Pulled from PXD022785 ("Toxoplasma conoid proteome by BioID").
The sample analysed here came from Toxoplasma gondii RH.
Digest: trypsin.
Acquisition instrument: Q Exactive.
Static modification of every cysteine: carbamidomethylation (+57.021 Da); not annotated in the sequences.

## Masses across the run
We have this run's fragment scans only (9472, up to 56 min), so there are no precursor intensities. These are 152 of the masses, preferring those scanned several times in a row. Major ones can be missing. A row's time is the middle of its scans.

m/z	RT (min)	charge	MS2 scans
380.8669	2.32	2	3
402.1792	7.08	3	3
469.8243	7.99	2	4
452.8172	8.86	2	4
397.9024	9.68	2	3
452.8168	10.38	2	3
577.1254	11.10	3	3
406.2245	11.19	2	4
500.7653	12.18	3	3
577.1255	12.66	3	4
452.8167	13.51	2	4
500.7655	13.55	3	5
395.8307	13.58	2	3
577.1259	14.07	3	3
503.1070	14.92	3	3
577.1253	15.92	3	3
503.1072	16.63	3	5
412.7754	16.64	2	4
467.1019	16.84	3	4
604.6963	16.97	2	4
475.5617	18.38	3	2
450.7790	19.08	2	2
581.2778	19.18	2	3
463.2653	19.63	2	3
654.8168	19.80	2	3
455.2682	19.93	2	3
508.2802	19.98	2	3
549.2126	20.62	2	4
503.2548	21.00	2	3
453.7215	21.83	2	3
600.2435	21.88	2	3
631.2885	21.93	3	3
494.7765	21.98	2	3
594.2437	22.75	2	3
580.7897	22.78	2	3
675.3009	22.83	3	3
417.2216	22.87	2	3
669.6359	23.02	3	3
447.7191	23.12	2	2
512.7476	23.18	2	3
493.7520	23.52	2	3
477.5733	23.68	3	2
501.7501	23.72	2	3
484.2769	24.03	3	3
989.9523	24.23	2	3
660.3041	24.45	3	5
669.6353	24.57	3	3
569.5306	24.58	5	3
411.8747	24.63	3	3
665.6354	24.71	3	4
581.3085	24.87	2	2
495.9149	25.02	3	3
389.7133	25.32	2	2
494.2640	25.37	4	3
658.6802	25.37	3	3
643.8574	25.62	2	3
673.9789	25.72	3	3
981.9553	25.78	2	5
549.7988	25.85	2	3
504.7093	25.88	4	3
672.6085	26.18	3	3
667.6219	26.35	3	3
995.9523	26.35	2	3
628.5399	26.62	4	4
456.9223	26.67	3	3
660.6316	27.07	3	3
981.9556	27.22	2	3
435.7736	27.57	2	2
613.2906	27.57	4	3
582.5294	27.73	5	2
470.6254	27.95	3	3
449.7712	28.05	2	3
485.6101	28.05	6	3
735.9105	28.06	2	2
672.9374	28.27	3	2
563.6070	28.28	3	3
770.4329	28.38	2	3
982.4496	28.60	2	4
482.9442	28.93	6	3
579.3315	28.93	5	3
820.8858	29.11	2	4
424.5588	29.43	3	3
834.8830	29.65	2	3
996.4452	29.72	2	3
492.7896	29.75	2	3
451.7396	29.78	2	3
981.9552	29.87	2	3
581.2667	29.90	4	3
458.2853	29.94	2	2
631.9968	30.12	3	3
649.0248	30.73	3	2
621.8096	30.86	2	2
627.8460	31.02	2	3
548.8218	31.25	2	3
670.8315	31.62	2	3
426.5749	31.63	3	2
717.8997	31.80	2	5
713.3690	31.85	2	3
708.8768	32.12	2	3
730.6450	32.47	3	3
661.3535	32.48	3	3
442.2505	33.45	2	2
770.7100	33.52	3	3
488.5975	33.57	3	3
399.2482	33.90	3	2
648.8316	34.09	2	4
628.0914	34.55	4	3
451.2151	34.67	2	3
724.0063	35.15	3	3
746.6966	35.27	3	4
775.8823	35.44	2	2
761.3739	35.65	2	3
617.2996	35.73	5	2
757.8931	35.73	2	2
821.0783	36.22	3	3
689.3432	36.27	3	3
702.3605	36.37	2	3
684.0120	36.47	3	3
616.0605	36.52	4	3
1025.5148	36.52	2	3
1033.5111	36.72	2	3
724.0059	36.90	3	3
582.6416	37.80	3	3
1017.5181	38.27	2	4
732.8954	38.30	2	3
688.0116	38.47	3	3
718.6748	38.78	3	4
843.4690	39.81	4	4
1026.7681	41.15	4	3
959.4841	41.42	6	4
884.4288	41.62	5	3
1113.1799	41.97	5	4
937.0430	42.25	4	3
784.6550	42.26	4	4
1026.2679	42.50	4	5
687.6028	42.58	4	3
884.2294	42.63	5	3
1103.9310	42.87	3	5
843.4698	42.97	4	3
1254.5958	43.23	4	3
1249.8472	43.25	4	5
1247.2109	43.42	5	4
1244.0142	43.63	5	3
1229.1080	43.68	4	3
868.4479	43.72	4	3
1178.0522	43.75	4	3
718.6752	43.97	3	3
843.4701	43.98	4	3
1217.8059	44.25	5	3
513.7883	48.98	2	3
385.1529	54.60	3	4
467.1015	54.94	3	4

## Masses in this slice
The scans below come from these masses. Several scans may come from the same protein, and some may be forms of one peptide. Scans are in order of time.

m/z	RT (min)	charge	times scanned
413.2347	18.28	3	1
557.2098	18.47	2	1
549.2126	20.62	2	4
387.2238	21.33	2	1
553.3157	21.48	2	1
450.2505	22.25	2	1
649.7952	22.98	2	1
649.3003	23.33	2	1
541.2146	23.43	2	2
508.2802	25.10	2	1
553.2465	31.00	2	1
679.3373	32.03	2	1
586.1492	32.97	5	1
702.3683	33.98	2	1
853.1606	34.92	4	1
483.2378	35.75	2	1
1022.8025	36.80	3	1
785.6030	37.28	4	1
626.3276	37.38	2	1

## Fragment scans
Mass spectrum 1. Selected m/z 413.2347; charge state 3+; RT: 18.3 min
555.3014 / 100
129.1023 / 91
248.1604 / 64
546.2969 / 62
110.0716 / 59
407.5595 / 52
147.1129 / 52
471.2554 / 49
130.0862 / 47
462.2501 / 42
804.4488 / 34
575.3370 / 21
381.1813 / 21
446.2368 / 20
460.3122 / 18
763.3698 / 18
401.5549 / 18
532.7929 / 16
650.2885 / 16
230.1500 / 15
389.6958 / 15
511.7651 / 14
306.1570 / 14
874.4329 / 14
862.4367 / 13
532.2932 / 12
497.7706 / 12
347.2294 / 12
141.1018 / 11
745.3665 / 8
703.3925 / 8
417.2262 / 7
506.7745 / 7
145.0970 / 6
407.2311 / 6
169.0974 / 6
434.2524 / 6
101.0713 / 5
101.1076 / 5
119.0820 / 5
Suggested sequence: KPAHTQDLVTK 0.99
Source protein: AP complex subunit beta (TGRH88_030300, A0A7J6K8R4)
Annotated peaks:
555.3014 / 100 y10 2+
129.1023 / 91 y1-H2O
248.1604 / 64 y2
546.2969 / 62 b10 2+
110.0716 / 59 Imm-H
407.5595 / 52 prec-NH3 3+
147.1129 / 52 y1
471.2554 / 49 y8 2+
130.0862 / 47 y1-NH3
462.2501 / 42 y8-H2O 2+
804.4488 / 34 y7
575.3370 / 21 y5
381.1813 / 21 b7-NH3 2+
446.2368 / 20 b8 2+
460.3122 / 18 y4
763.3698 / 18 none
401.5549 / 18 none
532.7929 / 16 none
650.2885 / 16 int PAHTQD
230.1500 / 15 y2-H2O
389.6958 / 15 b7 2+
511.7651 / 14 none
306.1570 / 14 int PAH
874.4329 / 14 b8-NH3
862.4367 / 13 none
532.2932 / 12 none
497.7706 / 12 y9-H2O 2+
347.2294 / 12 y3
141.1018 / 11 int PA-CO
745.3665 / 8 none
703.3925 / 8 y6
417.2262 / 7 b4-NH3
506.7745 / 7 y9 2+
145.0970 / 6 none
407.2311 / 6 prec-H2O 3+
169.0974 / 6 int PA
434.2524 / 6 b4
101.0713 / 5 Imm-Q
101.1076 / 5 a1
119.0820 / 5 none

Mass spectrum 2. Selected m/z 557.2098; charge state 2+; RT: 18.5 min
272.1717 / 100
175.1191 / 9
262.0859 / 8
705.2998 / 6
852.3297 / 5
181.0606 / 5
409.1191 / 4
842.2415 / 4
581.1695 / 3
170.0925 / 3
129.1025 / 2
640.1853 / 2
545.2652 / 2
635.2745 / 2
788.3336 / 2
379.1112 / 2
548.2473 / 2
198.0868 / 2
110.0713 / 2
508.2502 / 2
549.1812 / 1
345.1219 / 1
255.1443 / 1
Suggested sequence: NM[Oxidation]M[Oxidation]CASDPR 0.99
Source protein: Tubulin beta chain (P10878)
Annotated peaks:
272.1717 / 100 y2
175.1191 / 9 y1
262.0859 / 8 b2
705.2998 / 6 y6
852.3297 / 5 y7
181.0606 / 5 none
409.1191 / 4 b3
842.2415 / 4 b7
581.1695 / 3 none
170.0925 / 3 none
129.1025 / 2 none
640.1853 / 2 b5
545.2652 / 2 y5
635.2745 / 2 none
788.3336 / 2 y7-CH4SO
379.1112 / 2 int M[Oxidation]CA
548.2473 / 2 none
198.0868 / 2 b2-CH4SO
110.0713 / 2 none
508.2502 / 2 none
549.1812 / 1 none
345.1219 / 1 b3-CH4SO
255.1443 / 1 y2-NH3

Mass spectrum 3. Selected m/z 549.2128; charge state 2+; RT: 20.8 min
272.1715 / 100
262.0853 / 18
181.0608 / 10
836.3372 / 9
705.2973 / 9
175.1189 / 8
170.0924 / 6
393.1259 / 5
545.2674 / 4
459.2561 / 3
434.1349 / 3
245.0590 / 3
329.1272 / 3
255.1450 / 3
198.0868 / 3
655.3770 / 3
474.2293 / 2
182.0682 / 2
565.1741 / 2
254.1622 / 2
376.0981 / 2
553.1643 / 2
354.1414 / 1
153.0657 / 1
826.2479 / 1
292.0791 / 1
Compared with scan 2, this peptide measures about 15.99 Da lighter. Shared peaks include that scan's b2, y1, y2, y5 and y6. Moved by the same mass: scan 2's b3 to 393.1259, b7 to 826.2479, y7 to 836.3372.
Suggested sequence: NM[Oxidation]MCASDPR 0.99
Source protein: Tubulin beta chain (P10878)
Annotated peaks:
272.1715 / 100 y2
262.0853 / 18 b2
181.0608 / 10 none
836.3372 / 9 y7
705.2973 / 9 y6
175.1189 / 8 y1
170.0924 / 6 none
393.1259 / 5 b3
545.2674 / 4 y5
459.2561 / 3 none
434.1349 / 3 int CASD
245.0590 / 3 b2-NH3
329.1272 / 3 b3-CH4SO
255.1450 / 3 y2-NH3
198.0868 / 3 b2-CH4SO
655.3770 / 3 none
474.2293 / 2 y4
182.0682 / 2 none
565.1741 / 2 none
254.1622 / 2 y2-H2O
376.0981 / 2 b3-NH3
553.1643 / 2 none
354.1414 / 1 none
153.0657 / 1 none
826.2479 / 1 b7
292.0791 / 1 int MC

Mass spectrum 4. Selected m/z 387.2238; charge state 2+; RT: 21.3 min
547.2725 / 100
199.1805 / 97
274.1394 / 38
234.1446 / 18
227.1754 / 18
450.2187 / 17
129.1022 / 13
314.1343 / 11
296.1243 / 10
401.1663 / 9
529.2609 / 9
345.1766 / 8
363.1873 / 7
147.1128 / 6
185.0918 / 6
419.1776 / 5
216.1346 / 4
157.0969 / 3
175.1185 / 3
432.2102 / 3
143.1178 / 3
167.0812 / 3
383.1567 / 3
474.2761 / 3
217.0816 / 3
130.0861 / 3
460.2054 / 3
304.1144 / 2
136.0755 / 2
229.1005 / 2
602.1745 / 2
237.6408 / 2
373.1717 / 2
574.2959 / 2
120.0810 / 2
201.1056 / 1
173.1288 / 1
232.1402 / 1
Suggested sequence: LIPSESK 0.99
Source protein: Eukaryotic porin domain-containing protein (BN1205_071460, B6KRZ3)
Annotated peaks:
547.2725 / 100 y5
199.1805 / 97 a2
274.1394 / 38 y5 2+
234.1446 / 18 y2
227.1754 / 18 b2
450.2187 / 17 y4
129.1022 / 13 y1-H2O
314.1343 / 11 int PSE
296.1243 / 10 int PSE-H2O
401.1663 / 9 int PSES
529.2609 / 9 y5-H2O
345.1766 / 8 y3-H2O
363.1873 / 7 y3
147.1128 / 6 y1
185.0918 / 6 int PS
419.1776 / 5 none
216.1346 / 4 y2-H2O
157.0969 / 3 int PS-CO
175.1185 / 3 none
432.2102 / 3 y4-H2O
143.1178 / 3 none
167.0812 / 3 int PS-H2O
383.1567 / 3 none
474.2761 / 3 none
217.0816 / 3 int SE
130.0861 / 3 y1-NH3
460.2054 / 3 none
304.1144 / 2 int SES
136.0755 / 2 none
229.1005 / 2 none
602.1745 / 2 none
237.6408 / 2 none
373.1717 / 2 none
574.2959 / 2 none
120.0810 / 2 none
201.1056 / 1 none
173.1288 / 1 none
232.1402 / 1 none

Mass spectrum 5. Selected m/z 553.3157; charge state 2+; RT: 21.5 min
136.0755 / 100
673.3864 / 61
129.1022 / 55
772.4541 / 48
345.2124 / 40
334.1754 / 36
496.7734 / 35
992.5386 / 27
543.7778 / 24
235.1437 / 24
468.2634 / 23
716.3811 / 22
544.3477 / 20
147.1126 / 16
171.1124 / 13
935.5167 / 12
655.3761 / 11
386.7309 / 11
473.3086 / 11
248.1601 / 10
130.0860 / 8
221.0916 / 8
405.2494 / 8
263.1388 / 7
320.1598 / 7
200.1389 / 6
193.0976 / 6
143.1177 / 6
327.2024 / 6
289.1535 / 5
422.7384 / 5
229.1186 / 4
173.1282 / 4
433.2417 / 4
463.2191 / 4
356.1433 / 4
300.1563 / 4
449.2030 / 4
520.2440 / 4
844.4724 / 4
Suggested sequence: LGYVEAKPTK 0.99
Source protein: 40S ribosomal protein S24 (TGVEG_215460, A0A125YKH1)
Annotated peaks:
136.0755 / 100 Imm-Y
673.3864 / 61 y6
129.1022 / 55 y1-H2O
772.4541 / 48 y7
345.2124 / 40 y3
334.1754 / 36 b3
496.7734 / 35 y9 2+
992.5386 / 27 y9
543.7778 / 24 none
235.1437 / 24 int YV-CO
468.2634 / 23 y8 2+
716.3811 / 22 none
544.3477 / 20 y5
147.1126 / 16 y1
171.1124 / 13 b2
935.5167 / 12 y8
655.3761 / 11 y6-H2O
386.7309 / 11 y7 2+
473.3086 / 11 y4
248.1601 / 10 y2
130.0860 / 8 y1-NH3
221.0916 / 8 int GY
405.2494 / 8 a4
263.1388 / 7 int YV
320.1598 / 7 int GYV
200.1389 / 6 int AK
193.0976 / 6 int GY-CO
143.1177 / 6 a2
327.2024 / 6 y3-H2O
289.1535 / 5 none
422.7384 / 5 none
229.1186 / 4 int VE
173.1282 / 4 none
433.2417 / 4 b4
463.2191 / 4 int YVEA
356.1433 / 4 none
300.1563 / 4 int VEA
449.2030 / 4 int GYVE
520.2440 / 4 none
844.4724 / 4 none

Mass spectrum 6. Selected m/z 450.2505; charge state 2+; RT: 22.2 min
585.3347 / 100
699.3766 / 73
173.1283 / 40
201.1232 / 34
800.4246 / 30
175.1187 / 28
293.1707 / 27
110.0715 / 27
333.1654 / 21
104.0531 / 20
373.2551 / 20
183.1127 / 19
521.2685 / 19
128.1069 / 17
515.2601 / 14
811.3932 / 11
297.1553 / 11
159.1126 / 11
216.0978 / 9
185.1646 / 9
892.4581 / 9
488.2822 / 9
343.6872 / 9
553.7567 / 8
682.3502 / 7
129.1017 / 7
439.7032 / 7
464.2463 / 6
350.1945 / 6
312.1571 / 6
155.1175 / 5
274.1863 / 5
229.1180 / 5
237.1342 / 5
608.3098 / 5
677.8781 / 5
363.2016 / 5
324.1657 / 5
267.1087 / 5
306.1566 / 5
Suggested sequence: VTNPDVVR 0.99
Source protein: AP complex subunit beta (TGRH88_030300, A0A7J6K8R4)
Annotated peaks:
585.3347 / 100 y5
699.3766 / 73 y6
173.1283 / 40 a2
201.1232 / 34 b2
800.4246 / 30 y7
175.1187 / 28 y1
293.1707 / 27 y5 2+
110.0715 / 27 none
333.1654 / 21 none
104.0531 / 20 none
373.2551 / 20 y3
183.1127 / 19 b2-H2O
521.2685 / 19 none
128.1069 / 17 none
515.2601 / 14 none
811.3932 / 11 none
297.1553 / 11 b3-H2O
159.1126 / 11 none
216.0978 / 9 int TN
185.1646 / 9 none
892.4581 / 9 none
488.2822 / 9 y4
343.6872 / 9 none
553.7567 / 8 none
682.3502 / 7 y6-NH3
129.1017 / 7 none
439.7032 / 7 none
464.2463 / 6 none
350.1945 / 6 y6 2+
312.1571 / 6 int PDV
155.1175 / 5 none
274.1863 / 5 y2
229.1180 / 5 none
237.1342 / 5 none
608.3098 / 5 none
677.8781 / 5 none
363.2016 / 5 none
324.1657 / 5 none
267.1087 / 5 none
306.1566 / 5 none

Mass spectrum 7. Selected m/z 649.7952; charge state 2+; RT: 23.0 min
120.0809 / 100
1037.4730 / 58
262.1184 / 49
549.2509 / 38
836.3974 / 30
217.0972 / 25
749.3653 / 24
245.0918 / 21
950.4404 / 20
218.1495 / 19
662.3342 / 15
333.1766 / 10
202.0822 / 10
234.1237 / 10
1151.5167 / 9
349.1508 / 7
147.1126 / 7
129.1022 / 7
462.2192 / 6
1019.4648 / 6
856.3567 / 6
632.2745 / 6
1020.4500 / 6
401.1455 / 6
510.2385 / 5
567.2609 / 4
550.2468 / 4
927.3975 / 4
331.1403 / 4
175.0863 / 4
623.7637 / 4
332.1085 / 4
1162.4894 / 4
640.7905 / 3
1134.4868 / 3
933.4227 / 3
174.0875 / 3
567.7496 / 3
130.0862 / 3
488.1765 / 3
Suggested sequence: FNSNSSISEDAK 0.99
Source protein: Eukaryotic porin domain-containing protein (BN1205_071460, B6KRZ3)
Annotated peaks:
120.0809 / 100 Imm-F
1037.4730 / 58 y10
262.1184 / 49 b2
549.2509 / 38 y5
836.3974 / 30 y8
217.0972 / 25 none
749.3653 / 24 y7
245.0918 / 21 b2-NH3
950.4404 / 20 y9
218.1495 / 19 y2
662.3342 / 15 y6
333.1766 / 10 y3
202.0822 / 10 int NS
234.1237 / 10 a2
1151.5167 / 9 y11
349.1508 / 7 b3
147.1126 / 7 y1
129.1022 / 7 y1-H2O
462.2192 / 6 y4
1019.4648 / 6 y10-H2O
856.3567 / 6 none
632.2745 / 6 none
1020.4500 / 6 y10-NH3
401.1455 / 6 none
510.2385 / 5 y10-H2O 2+
567.2609 / 4 y11-H2O 2+
550.2468 / 4 none
927.3975 / 4 none
331.1403 / 4 b3-H2O
175.0863 / 4 none
623.7637 / 4 none
332.1085 / 4 int SED
1162.4894 / 4 none
640.7905 / 3 prec-H2O 2+
1134.4868 / 3 none
933.4227 / 3 y9-NH3
174.0875 / 3 int NS-CO
567.7496 / 3 y11-NH3 2+
130.0862 / 3 y1-NH3
488.1765 / 3 none

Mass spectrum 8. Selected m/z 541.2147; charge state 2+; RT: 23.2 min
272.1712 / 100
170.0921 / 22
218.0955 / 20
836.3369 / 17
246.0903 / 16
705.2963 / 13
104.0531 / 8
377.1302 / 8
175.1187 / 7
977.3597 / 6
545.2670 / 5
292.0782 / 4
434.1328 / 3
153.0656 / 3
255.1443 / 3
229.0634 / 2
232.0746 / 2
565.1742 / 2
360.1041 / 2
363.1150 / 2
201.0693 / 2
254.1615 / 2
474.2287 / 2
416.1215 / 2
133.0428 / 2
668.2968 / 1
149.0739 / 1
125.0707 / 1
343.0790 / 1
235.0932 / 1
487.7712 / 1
Compared with scan 3, this peptide measures about 16.00 Da lighter. Recurring here: scan 3's y1, y2, y4, y5, y6 and y7. Moved by the same mass: that scan's b2 to 246.0903, b3 to 377.1302.
Suggested sequence: NMMCASDPR 0.99
Source protein: Tubulin beta chain (P10878)
Annotated peaks:
272.1712 / 100 y2
170.0921 / 22 none
218.0955 / 20 a2
836.3369 / 17 y7
246.0903 / 16 b2
705.2963 / 13 y6
104.0531 / 8 Imm-M
377.1302 / 8 b3
175.1187 / 7 y1
977.3597 / 6 none
545.2670 / 5 y5
292.0782 / 4 int MC
434.1328 / 3 int CASD
153.0656 / 3 none
255.1443 / 3 y2-NH3
229.0634 / 2 b2-NH3
232.0746 / 2 int CA
565.1742 / 2 none
360.1041 / 2 b3-NH3
363.1150 / 2 int MCA
201.0693 / 2 none
254.1615 / 2 y2-H2O
474.2287 / 2 y4
416.1215 / 2 none
133.0428 / 2 Imm-C(cam)
668.2968 / 1 none
149.0739 / 1 none
125.0707 / 1 none
343.0790 / 1 none
235.0932 / 1 none
487.7712 / 1 none

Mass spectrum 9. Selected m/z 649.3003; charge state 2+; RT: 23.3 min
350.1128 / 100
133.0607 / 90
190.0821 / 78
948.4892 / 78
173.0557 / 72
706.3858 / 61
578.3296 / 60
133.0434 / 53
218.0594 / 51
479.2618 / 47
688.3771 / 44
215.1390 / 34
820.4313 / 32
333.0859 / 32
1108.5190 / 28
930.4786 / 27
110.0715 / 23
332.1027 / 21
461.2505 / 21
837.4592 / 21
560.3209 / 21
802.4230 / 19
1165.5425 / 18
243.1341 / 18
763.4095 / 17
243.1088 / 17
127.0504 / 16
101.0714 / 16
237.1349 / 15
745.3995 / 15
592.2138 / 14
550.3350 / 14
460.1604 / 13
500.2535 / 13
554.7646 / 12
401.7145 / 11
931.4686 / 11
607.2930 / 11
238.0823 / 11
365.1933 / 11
Suggested sequence: EIVHVQGGQCGN 0.99
Source protein: Tubulin beta chain (P10878)
Annotated peaks:
350.1128 / 100 y3
133.0607 / 90 y1
190.0821 / 78 y2
948.4892 / 78 b9
173.0557 / 72 y2-NH3
706.3858 / 61 b6
578.3296 / 60 b5
133.0434 / 53 Imm-C(cam)
218.0594 / 51 int CG
479.2618 / 47 b4
688.3771 / 44 b6-H2O
215.1390 / 34 a2
820.4313 / 32 b8
333.0859 / 32 y3-NH3
1108.5190 / 28 b10
930.4786 / 27 b9-H2O
110.0715 / 23 Imm-H
332.1027 / 21 y3-H2O
461.2505 / 21 b4-H2O
837.4592 / 21 none
560.3209 / 21 b5-H2O
802.4230 / 19 b8-H2O
1165.5425 / 18 b11
243.1341 / 18 b2
763.4095 / 17 b7
243.1088 / 17 int QGG
127.0504 / 16 none
101.0714 / 16 Imm-Q
237.1349 / 15 int VH
745.3995 / 15 b7-H2O
592.2138 / 14 y6
550.3350 / 14 a5
460.1604 / 13 y4-H2O
500.2535 / 13 none
554.7646 / 12 b10 2+
401.7145 / 11 b8-H2O 2+
931.4686 / 11 b9-NH3
607.2930 / 11 none
238.0823 / 11 none
365.1933 / 11 int HVQ

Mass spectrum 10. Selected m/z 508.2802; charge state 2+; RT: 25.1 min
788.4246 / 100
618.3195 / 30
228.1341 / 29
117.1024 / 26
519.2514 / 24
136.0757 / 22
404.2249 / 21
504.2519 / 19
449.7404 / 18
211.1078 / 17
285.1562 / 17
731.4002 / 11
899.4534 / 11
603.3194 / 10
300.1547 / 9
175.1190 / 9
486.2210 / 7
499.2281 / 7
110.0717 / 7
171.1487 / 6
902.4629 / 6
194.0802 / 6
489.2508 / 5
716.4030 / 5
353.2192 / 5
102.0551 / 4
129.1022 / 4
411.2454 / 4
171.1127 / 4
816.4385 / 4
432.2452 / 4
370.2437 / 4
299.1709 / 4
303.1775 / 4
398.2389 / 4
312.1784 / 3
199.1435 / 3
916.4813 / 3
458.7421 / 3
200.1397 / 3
Suggested sequence: VQGLVDTAGR 0.99
Source protein: Eukaryotic porin domain-containing protein (BN1205_071460, B6KRZ3)
Annotated peaks:
788.4246 / 100 y8
618.3195 / 30 y6
228.1341 / 29 b2
117.1024 / 26 none
519.2514 / 24 y5
136.0757 / 22 none
404.2249 / 21 y4
504.2519 / 19 none
449.7404 / 18 y9-H2O 2+
211.1078 / 17 b2-NH3
285.1562 / 17 b3
731.4002 / 11 y7
899.4534 / 11 y9-NH3
603.3194 / 10 none
300.1547 / 9 none
175.1190 / 9 y1
486.2210 / 7 none
499.2281 / 7 none
110.0717 / 7 none
171.1487 / 6 none
902.4629 / 6 none
194.0802 / 6 none
489.2508 / 5 none
716.4030 / 5 none
353.2192 / 5 none
102.0551 / 4 none
129.1022 / 4 none
411.2454 / 4 none
171.1127 / 4 int GL
816.4385 / 4 none
432.2452 / 4 none
370.2437 / 4 a4
299.1709 / 4 int QGL
303.1775 / 4 y3
398.2389 / 4 b4
312.1784 / 3 none
199.1435 / 3 none
916.4813 / 3 y9
458.7421 / 3 y9 2+
200.1397 / 3 a2

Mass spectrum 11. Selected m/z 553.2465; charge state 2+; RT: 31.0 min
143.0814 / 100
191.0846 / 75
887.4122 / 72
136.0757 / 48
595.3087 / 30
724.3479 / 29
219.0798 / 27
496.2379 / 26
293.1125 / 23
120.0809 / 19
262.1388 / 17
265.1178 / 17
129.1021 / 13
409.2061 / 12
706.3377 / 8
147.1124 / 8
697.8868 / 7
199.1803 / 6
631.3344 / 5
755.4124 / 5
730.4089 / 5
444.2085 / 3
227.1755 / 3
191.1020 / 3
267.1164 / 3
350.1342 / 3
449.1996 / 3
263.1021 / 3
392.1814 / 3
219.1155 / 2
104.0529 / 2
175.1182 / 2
Suggested sequence: SMYEVSFDK 0.99
Source protein: Eukaryotic porin domain-containing protein (BN1205_071460, B6KRZ3)
Annotated peaks:
143.0814 / 100 none
191.0846 / 75 a2
887.4122 / 72 y7
136.0757 / 48 Imm-Y
595.3087 / 30 y5
724.3479 / 29 y6
219.0798 / 27 b2
496.2379 / 26 y4
293.1125 / 23 int YE
120.0809 / 19 Imm-F
262.1388 / 17 y2
265.1178 / 17 int YE-CO
129.1021 / 13 y1-H2O
409.2061 / 12 y3
706.3377 / 8 y6-H2O
147.1124 / 8 y1
697.8868 / 7 none
199.1803 / 6 none
631.3344 / 5 none
755.4124 / 5 none
730.4089 / 5 none
444.2085 / 3 y7 2+
227.1755 / 3 none
191.1020 / 3 none
267.1164 / 3 none
350.1342 / 3 int SFD
449.1996 / 3 int VSFD
263.1021 / 3 int FD
392.1814 / 3 y3-NH3
219.1155 / 2 none
104.0529 / 2 Imm-M
175.1182 / 2 none

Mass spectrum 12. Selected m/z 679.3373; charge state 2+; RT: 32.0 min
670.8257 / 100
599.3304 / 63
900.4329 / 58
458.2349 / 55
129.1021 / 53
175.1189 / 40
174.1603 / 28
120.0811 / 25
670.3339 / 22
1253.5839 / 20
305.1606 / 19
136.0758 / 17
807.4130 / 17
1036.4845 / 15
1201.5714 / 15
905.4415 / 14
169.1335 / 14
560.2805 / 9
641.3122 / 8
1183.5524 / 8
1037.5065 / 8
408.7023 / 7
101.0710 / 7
Suggested sequence: RVSDQFTAMFR 0.99
Source protein: Tubulin beta chain (P10878)
Annotated peaks:
670.8257 / 100 prec-NH3 2+
599.3304 / 63 none
900.4329 / 58 y7
458.2349 / 55 b4
129.1021 / 53 none
175.1189 / 40 y1
174.1603 / 28 none
120.0811 / 25 Imm-F
670.3339 / 22 prec-H2O 2+
1253.5839 / 20 none
305.1606 / 19 y2-NH3
136.0758 / 17 none
807.4130 / 17 none
1036.4845 / 15 b9
1201.5714 / 15 y10
905.4415 / 14 b8
169.1335 / 14 none
560.2805 / 9 none
641.3122 / 8 none
1183.5524 / 8 b10
1037.5065 / 8 none
408.7023 / 7 b7-H2O 2+
101.0710 / 7 Imm-Q

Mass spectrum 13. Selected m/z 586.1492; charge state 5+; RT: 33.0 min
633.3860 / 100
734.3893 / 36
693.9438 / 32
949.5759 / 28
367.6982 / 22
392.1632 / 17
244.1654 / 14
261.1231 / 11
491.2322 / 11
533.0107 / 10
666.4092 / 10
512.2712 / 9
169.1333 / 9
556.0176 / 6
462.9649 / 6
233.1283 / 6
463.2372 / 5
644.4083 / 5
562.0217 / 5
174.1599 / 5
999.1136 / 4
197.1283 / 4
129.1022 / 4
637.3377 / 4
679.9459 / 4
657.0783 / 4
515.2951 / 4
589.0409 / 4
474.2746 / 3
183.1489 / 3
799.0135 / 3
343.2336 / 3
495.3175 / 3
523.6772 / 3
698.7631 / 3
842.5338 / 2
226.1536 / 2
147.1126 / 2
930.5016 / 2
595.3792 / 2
Suggested sequence: unknown

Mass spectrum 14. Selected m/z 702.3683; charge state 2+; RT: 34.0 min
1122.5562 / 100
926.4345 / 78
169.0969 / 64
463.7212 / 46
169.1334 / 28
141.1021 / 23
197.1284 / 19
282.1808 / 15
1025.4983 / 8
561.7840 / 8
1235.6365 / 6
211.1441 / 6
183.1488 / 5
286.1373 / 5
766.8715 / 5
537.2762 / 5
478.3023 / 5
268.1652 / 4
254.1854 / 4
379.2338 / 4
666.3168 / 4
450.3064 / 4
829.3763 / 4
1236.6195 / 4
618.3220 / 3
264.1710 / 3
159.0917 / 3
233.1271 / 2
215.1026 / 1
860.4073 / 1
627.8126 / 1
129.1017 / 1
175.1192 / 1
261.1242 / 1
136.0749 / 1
Suggested sequence: APIPVPYEQFSR 0.99
Source protein: Eukaryotic porin domain-containing protein (BN1205_071460, B6KRZ3)
Annotated peaks:
1122.5562 / 100 y9
926.4345 / 78 y7
169.0969 / 64 b2
463.7212 / 46 y7 2+
169.1334 / 28 int PV-CO
141.1021 / 23 a2
197.1284 / 19 int PV
282.1808 / 15 b3
1025.4983 / 8 y8
561.7840 / 8 y9 2+
1235.6365 / 6 y10
211.1441 / 6 int PI
183.1488 / 5 int PI-CO
286.1373 / 5 none
766.8715 / 5 none
537.2762 / 5 y4
478.3023 / 5 b5
268.1652 / 4 none
254.1854 / 4 a3
379.2338 / 4 b4
666.3168 / 4 y5
450.3064 / 4 a5
829.3763 / 4 y6
1236.6195 / 4 none
618.3220 / 3 y10 2+
264.1710 / 3 b3-H2O
159.0917 / 3 none
233.1271 / 2 int PY-CO
215.1026 / 1 none
860.4073 / 1 none
627.8126 / 1 none
129.1017 / 1 none
175.1192 / 1 y1
261.1242 / 1 int PY
136.0749 / 1 Imm-Y

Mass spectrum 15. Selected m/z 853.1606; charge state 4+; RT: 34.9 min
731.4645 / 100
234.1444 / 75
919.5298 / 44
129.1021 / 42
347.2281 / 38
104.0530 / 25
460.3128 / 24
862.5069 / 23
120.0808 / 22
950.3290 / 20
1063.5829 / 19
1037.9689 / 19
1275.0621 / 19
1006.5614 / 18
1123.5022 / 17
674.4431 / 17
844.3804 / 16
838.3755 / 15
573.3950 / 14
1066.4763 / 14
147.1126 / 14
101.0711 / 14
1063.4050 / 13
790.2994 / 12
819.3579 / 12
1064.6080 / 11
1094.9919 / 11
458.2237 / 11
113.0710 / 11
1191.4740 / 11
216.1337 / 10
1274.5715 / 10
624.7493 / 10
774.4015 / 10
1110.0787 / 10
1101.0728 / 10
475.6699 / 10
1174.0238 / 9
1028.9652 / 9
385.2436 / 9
Suggested sequence: KEAEGCDCLQGFQITHSLGGGTGSGMGTLLISK 0.99
Source protein: Tubulin beta chain (P10878)
Annotated peaks:
731.4645 / 100 y7
234.1444 / 75 y2
919.5298 / 44 y9
129.1021 / 42 y1-H2O
347.2281 / 38 y3
104.0530 / 25 Imm-M
460.3128 / 24 y4
862.5069 / 23 y8
120.0808 / 22 Imm-F
950.3290 / 20 b8
1063.5829 / 19 y11
1037.9689 / 19 b18 2+
1275.0621 / 19 b25 2+ M+1
1006.5614 / 18 y10
1123.5022 / 17 b21 2+
674.4431 / 17 y6
844.3804 / 16 none
838.3755 / 15 none
573.3950 / 14 y5
1066.4763 / 14 b19 2+
147.1126 / 14 y1
101.0711 / 14 Imm-Q
1063.4050 / 13 b9
790.2994 / 12 b7
819.3579 / 12 none
1064.6080 / 11 none
1094.9919 / 11 b20 2+
458.2237 / 11 b4
113.0710 / 11 none
1191.4740 / 11 b10
216.1337 / 10 y2-H2O
1274.5715 / 10 b25 2+
624.7493 / 10 b11 2+
774.4015 / 10 none
1110.0787 / 10 y23 2+
1101.0728 / 10 y23-H2O 2+
475.6699 / 10 b8 2+
1174.0238 / 9 b22 2+
1028.9652 / 9 b18-H2O 2+
385.2436 / 9 int GTLL

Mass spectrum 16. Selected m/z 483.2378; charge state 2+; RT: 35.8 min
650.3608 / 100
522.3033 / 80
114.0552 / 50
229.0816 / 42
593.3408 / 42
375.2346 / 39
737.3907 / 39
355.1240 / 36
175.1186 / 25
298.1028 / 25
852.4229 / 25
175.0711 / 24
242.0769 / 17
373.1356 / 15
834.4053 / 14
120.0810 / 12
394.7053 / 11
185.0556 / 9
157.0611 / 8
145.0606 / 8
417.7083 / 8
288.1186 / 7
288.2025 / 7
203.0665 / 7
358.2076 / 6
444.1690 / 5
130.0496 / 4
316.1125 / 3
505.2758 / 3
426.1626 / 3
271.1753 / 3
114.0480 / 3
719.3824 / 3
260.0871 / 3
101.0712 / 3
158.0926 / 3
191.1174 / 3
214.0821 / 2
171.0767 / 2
Suggested sequence: [Acetyl]-ADSGAFSLR 0.99
Source protein: 40S ribosomal protein S24 (TGVEG_215460, A0A125YKH1)
Annotated peaks:
650.3608 / 100 y6
522.3033 / 80 y4
114.0552 / 50 b1
229.0816 / 42 b2
593.3408 / 42 y5
375.2346 / 39 y3
737.3907 / 39 y7
355.1240 / 36 b4-H2O
175.1186 / 25 y1
298.1028 / 25 b3-H2O
852.4229 / 25 y8
175.0711 / 24 int DS-CO
242.0769 / 17 int DSG-H2O
373.1356 / 15 b4
834.4053 / 14 y8-H2O
120.0810 / 12 Imm-F
394.7053 / 11 none
185.0556 / 9 int DS-H2O
157.0611 / 8 none
145.0606 / 8 int SG
417.7083 / 8 y8-H2O 2+
288.1186 / 7 a3
288.2025 / 7 y2
203.0665 / 7 int DS
358.2076 / 6 y3-NH3
444.1690 / 5 b5
130.0496 / 4 none
316.1125 / 3 b3
505.2758 / 3 y4-NH3
426.1626 / 3 b5-H2O
271.1753 / 3 y2-NH3
114.0480 / 3 none
719.3824 / 3 y7-H2O
260.0871 / 3 int DSG
101.0712 / 3 none
158.0926 / 3 y1-NH3
191.1174 / 3 none
214.0821 / 2 none
171.0767 / 2 none

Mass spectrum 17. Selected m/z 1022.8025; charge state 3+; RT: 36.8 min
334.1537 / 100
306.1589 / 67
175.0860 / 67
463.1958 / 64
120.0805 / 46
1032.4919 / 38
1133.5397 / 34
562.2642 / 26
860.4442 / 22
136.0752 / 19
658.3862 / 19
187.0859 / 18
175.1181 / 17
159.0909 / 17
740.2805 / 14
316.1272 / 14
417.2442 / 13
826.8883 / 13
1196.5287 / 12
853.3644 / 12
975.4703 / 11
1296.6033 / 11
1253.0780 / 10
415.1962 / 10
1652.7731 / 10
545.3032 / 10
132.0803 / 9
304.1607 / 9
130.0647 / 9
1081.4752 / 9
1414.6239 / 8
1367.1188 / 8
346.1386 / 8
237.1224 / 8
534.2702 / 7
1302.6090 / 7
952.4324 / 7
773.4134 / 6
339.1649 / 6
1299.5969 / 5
Suggested sequence: FWEVISDEHGVDPTGTYTGDSDLQLER 0.99
Source protein: a variant or close relative of Tubulin beta chain (P10878)
Annotated peaks:
334.1537 / 100 b2
306.1589 / 67 a2
175.0860 / 67 none
463.1958 / 64 b3
120.0805 / 46 Imm-F
1032.4919 / 38 y9
1133.5397 / 34 y10
562.2642 / 26 b4
860.4442 / 22 y7
136.0752 / 19 Imm-Y
658.3862 / 19 y5
187.0859 / 18 none
175.1181 / 17 y1
159.0909 / 17 Imm-W
740.2805 / 14 none
316.1272 / 14 int WE
417.2442 / 13 y3
826.8883 / 13 y15 2+
1196.5287 / 12 y22 2+
853.3644 / 12 none
975.4703 / 11 y8
1296.6033 / 11 y11
1253.0780 / 10 y23 2+
415.1962 / 10 int WEV
1652.7731 / 10 y15
545.3032 / 10 y4
132.0803 / 9 none
304.1607 / 9 y2
130.0647 / 9 none
1081.4752 / 9 none
1414.6239 / 8 b12
1367.1188 / 8 y25 2+
346.1386 / 8 none
237.1224 / 8 none
534.2702 / 7 a4
1302.6090 / 7 y24 2+
952.4324 / 7 none
773.4134 / 6 y6
339.1649 / 6 none
1299.5969 / 5 b11

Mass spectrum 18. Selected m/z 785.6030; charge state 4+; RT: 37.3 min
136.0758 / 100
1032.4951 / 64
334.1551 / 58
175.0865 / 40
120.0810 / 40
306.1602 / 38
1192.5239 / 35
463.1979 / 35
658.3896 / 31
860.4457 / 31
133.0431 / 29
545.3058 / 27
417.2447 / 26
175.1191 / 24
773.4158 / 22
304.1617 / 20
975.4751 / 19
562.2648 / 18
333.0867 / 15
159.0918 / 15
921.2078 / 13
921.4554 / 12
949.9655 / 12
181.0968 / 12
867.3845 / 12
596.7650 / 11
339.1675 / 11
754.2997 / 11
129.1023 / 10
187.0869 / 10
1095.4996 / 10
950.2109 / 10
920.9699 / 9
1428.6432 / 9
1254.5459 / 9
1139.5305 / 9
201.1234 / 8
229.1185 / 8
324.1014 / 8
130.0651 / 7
Suggested sequence: FWEVISDEHGIDPTGTYCGDSDLQLER 0.99
Source protein: Tubulin beta chain (P10878)
Annotated peaks:
136.0758 / 100 Imm-Y
1032.4951 / 64 y9
334.1551 / 58 b2
175.0865 / 40 none
120.0810 / 40 Imm-F
306.1602 / 38 a2
1192.5239 / 35 y10
463.1979 / 35 b3
658.3896 / 31 y5
860.4457 / 31 y7
133.0431 / 29 Imm-C(cam)
545.3058 / 27 y4
417.2447 / 26 y3
175.1191 / 24 y1
773.4158 / 22 y6
304.1617 / 20 y2
975.4751 / 19 y8
562.2648 / 18 b4
333.0867 / 15 int CGD
159.0918 / 15 Imm-W
921.2078 / 13 none
921.4554 / 12 none
949.9655 / 12 none
181.0968 / 12 none
867.3845 / 12 none
596.7650 / 11 y10 2+
339.1675 / 11 none
754.2997 / 11 none
129.1023 / 10 none
187.0869 / 10 none
1095.4996 / 10 none
950.2109 / 10 none
920.9699 / 9 none
1428.6432 / 9 b12
1254.5459 / 9 none
1139.5305 / 9 none
201.1234 / 8 int IS
229.1185 / 8 int EV
324.1014 / 8 int YC
130.0651 / 7 none

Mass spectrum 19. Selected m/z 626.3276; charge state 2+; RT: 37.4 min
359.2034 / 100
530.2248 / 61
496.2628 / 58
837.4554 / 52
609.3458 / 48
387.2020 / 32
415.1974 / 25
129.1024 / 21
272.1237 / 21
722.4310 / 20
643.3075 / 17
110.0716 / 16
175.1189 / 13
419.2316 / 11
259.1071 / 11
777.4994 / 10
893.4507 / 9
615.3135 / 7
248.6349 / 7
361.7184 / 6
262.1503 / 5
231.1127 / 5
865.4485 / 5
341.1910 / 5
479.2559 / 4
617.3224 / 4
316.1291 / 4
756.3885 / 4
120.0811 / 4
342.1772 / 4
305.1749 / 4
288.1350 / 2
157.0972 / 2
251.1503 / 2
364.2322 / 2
Suggested sequence: [Gln->pyro-Glu]-QFGVDILHPSR 0.99
Source protein: 40S ribosomal protein S24 (TGVEG_215460, A0A125YKH1)
Annotated peaks:
359.2034 / 100 y3
530.2248 / 61 b5
496.2628 / 58 y4
837.4554 / 52 y7
609.3458 / 48 y5
387.2020 / 32 a4
415.1974 / 25 b4
129.1024 / 21 int GV-CO
272.1237 / 21 int GVD
722.4310 / 20 y6
643.3075 / 17 b6
110.0716 / 16 Imm-H
175.1189 / 13 y1
419.2316 / 11 y7 2+
259.1071 / 11 b2
777.4994 / 10 none
893.4507 / 9 b8
615.3135 / 7 a6
248.6349 / 7 none
361.7184 / 6 y6 2+
262.1503 / 5 y2
231.1127 / 5 a2
865.4485 / 5 none
341.1910 / 5 y3-H2O
479.2559 / 4 none
617.3224 / 4 prec-H2O 2+
316.1291 / 4 b3
756.3885 / 4 b7
120.0811 / 4 Imm-F
342.1772 / 4 y3-NH3
305.1749 / 4 y5 2+
288.1350 / 2 a3
157.0972 / 2 int GV
251.1503 / 2 int LH
364.2322 / 2 int ILH

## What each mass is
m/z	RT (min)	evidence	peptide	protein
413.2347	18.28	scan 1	KPAHTQDLVTK	AP complex subunit beta (A0A7J6K8R4)
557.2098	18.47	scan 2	NM[Oxidation]M[Oxidation]CASDPR	Tubulin beta chain (P10878)
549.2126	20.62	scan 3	NM[Oxidation]MCASDPR	Tubulin beta chain (P10878)
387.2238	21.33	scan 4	LIPSESK	Eukaryotic porin domain-containing protein (B6KRZ3)
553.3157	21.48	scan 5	LGYVEAKPTK	40S ribosomal protein S24 (A0A125YKH1)
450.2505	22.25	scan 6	VTNPDVVR	AP complex subunit beta (A0A7J6K8R4)
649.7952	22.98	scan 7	FNSNSSISEDAK	Eukaryotic porin domain-containing protein (B6KRZ3)
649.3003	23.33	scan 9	EIVHVQGGQCGN	Tubulin beta chain (P10878)
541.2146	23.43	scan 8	NMMCASDPR	Tubulin beta chain (P10878)
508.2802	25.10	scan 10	VQGLVDTAGR	Eukaryotic porin domain-containing protein (B6KRZ3)
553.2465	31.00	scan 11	SMYEVSFDK	Eukaryotic porin domain-containing protein (B6KRZ3)
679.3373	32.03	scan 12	RVSDQFTAMFR	Tubulin beta chain (P10878)
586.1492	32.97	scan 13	unknown	-
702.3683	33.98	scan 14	APIPVPYEQFSR	Eukaryotic porin domain-containing protein (B6KRZ3)
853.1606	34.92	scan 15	KEAEGCDCLQGFQITHSLGGGTGSGMGTLLISK	Tubulin beta chain (P10878)
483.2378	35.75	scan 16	[Acetyl]-ADSGAFSLR	40S ribosomal protein S24 (A0A125YKH1)
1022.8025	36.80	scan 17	FWEVISDEHGVDPTGTYTGDSDLQLER	a variant or close relative of Tubulin beta chain (P10878)
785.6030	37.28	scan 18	FWEVISDEHGIDPTGTYCGDSDLQLER	Tubulin beta chain (P10878)
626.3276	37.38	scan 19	[Gln->pyro-Glu]-QFGVDILHPSR	40S ribosomal protein S24 (A0A125YKH1)

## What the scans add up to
- Scans 1 and 6: 2 peptides of AP complex subunit beta (TGRH88_030300, A0A7J6K8R4). These scans cover residues 273-280 and 497-507 of its 924 residues.
- Scans 2, 3, 8, 9, 12, 15, 17 and 18: 6 peptides of Tubulin beta chain (P10878) or of its close relatives.
- Scans 4, 7, 10, 11 and 14: 5 peptides of Eukaryotic porin domain-containing protein (BN1205_071460, B6KRZ3). These scans cover residues 142-148, 155-166, 263-274, 277-285 and 412-421 of its 466 residues.
- Scans 5, 16 and 19: 3 peptides of 40S ribosomal protein S24 (TGVEG_215460, A0A125YKH1). These scans cover residues 134-142, 156-166 and 229-238 of its 267 residues.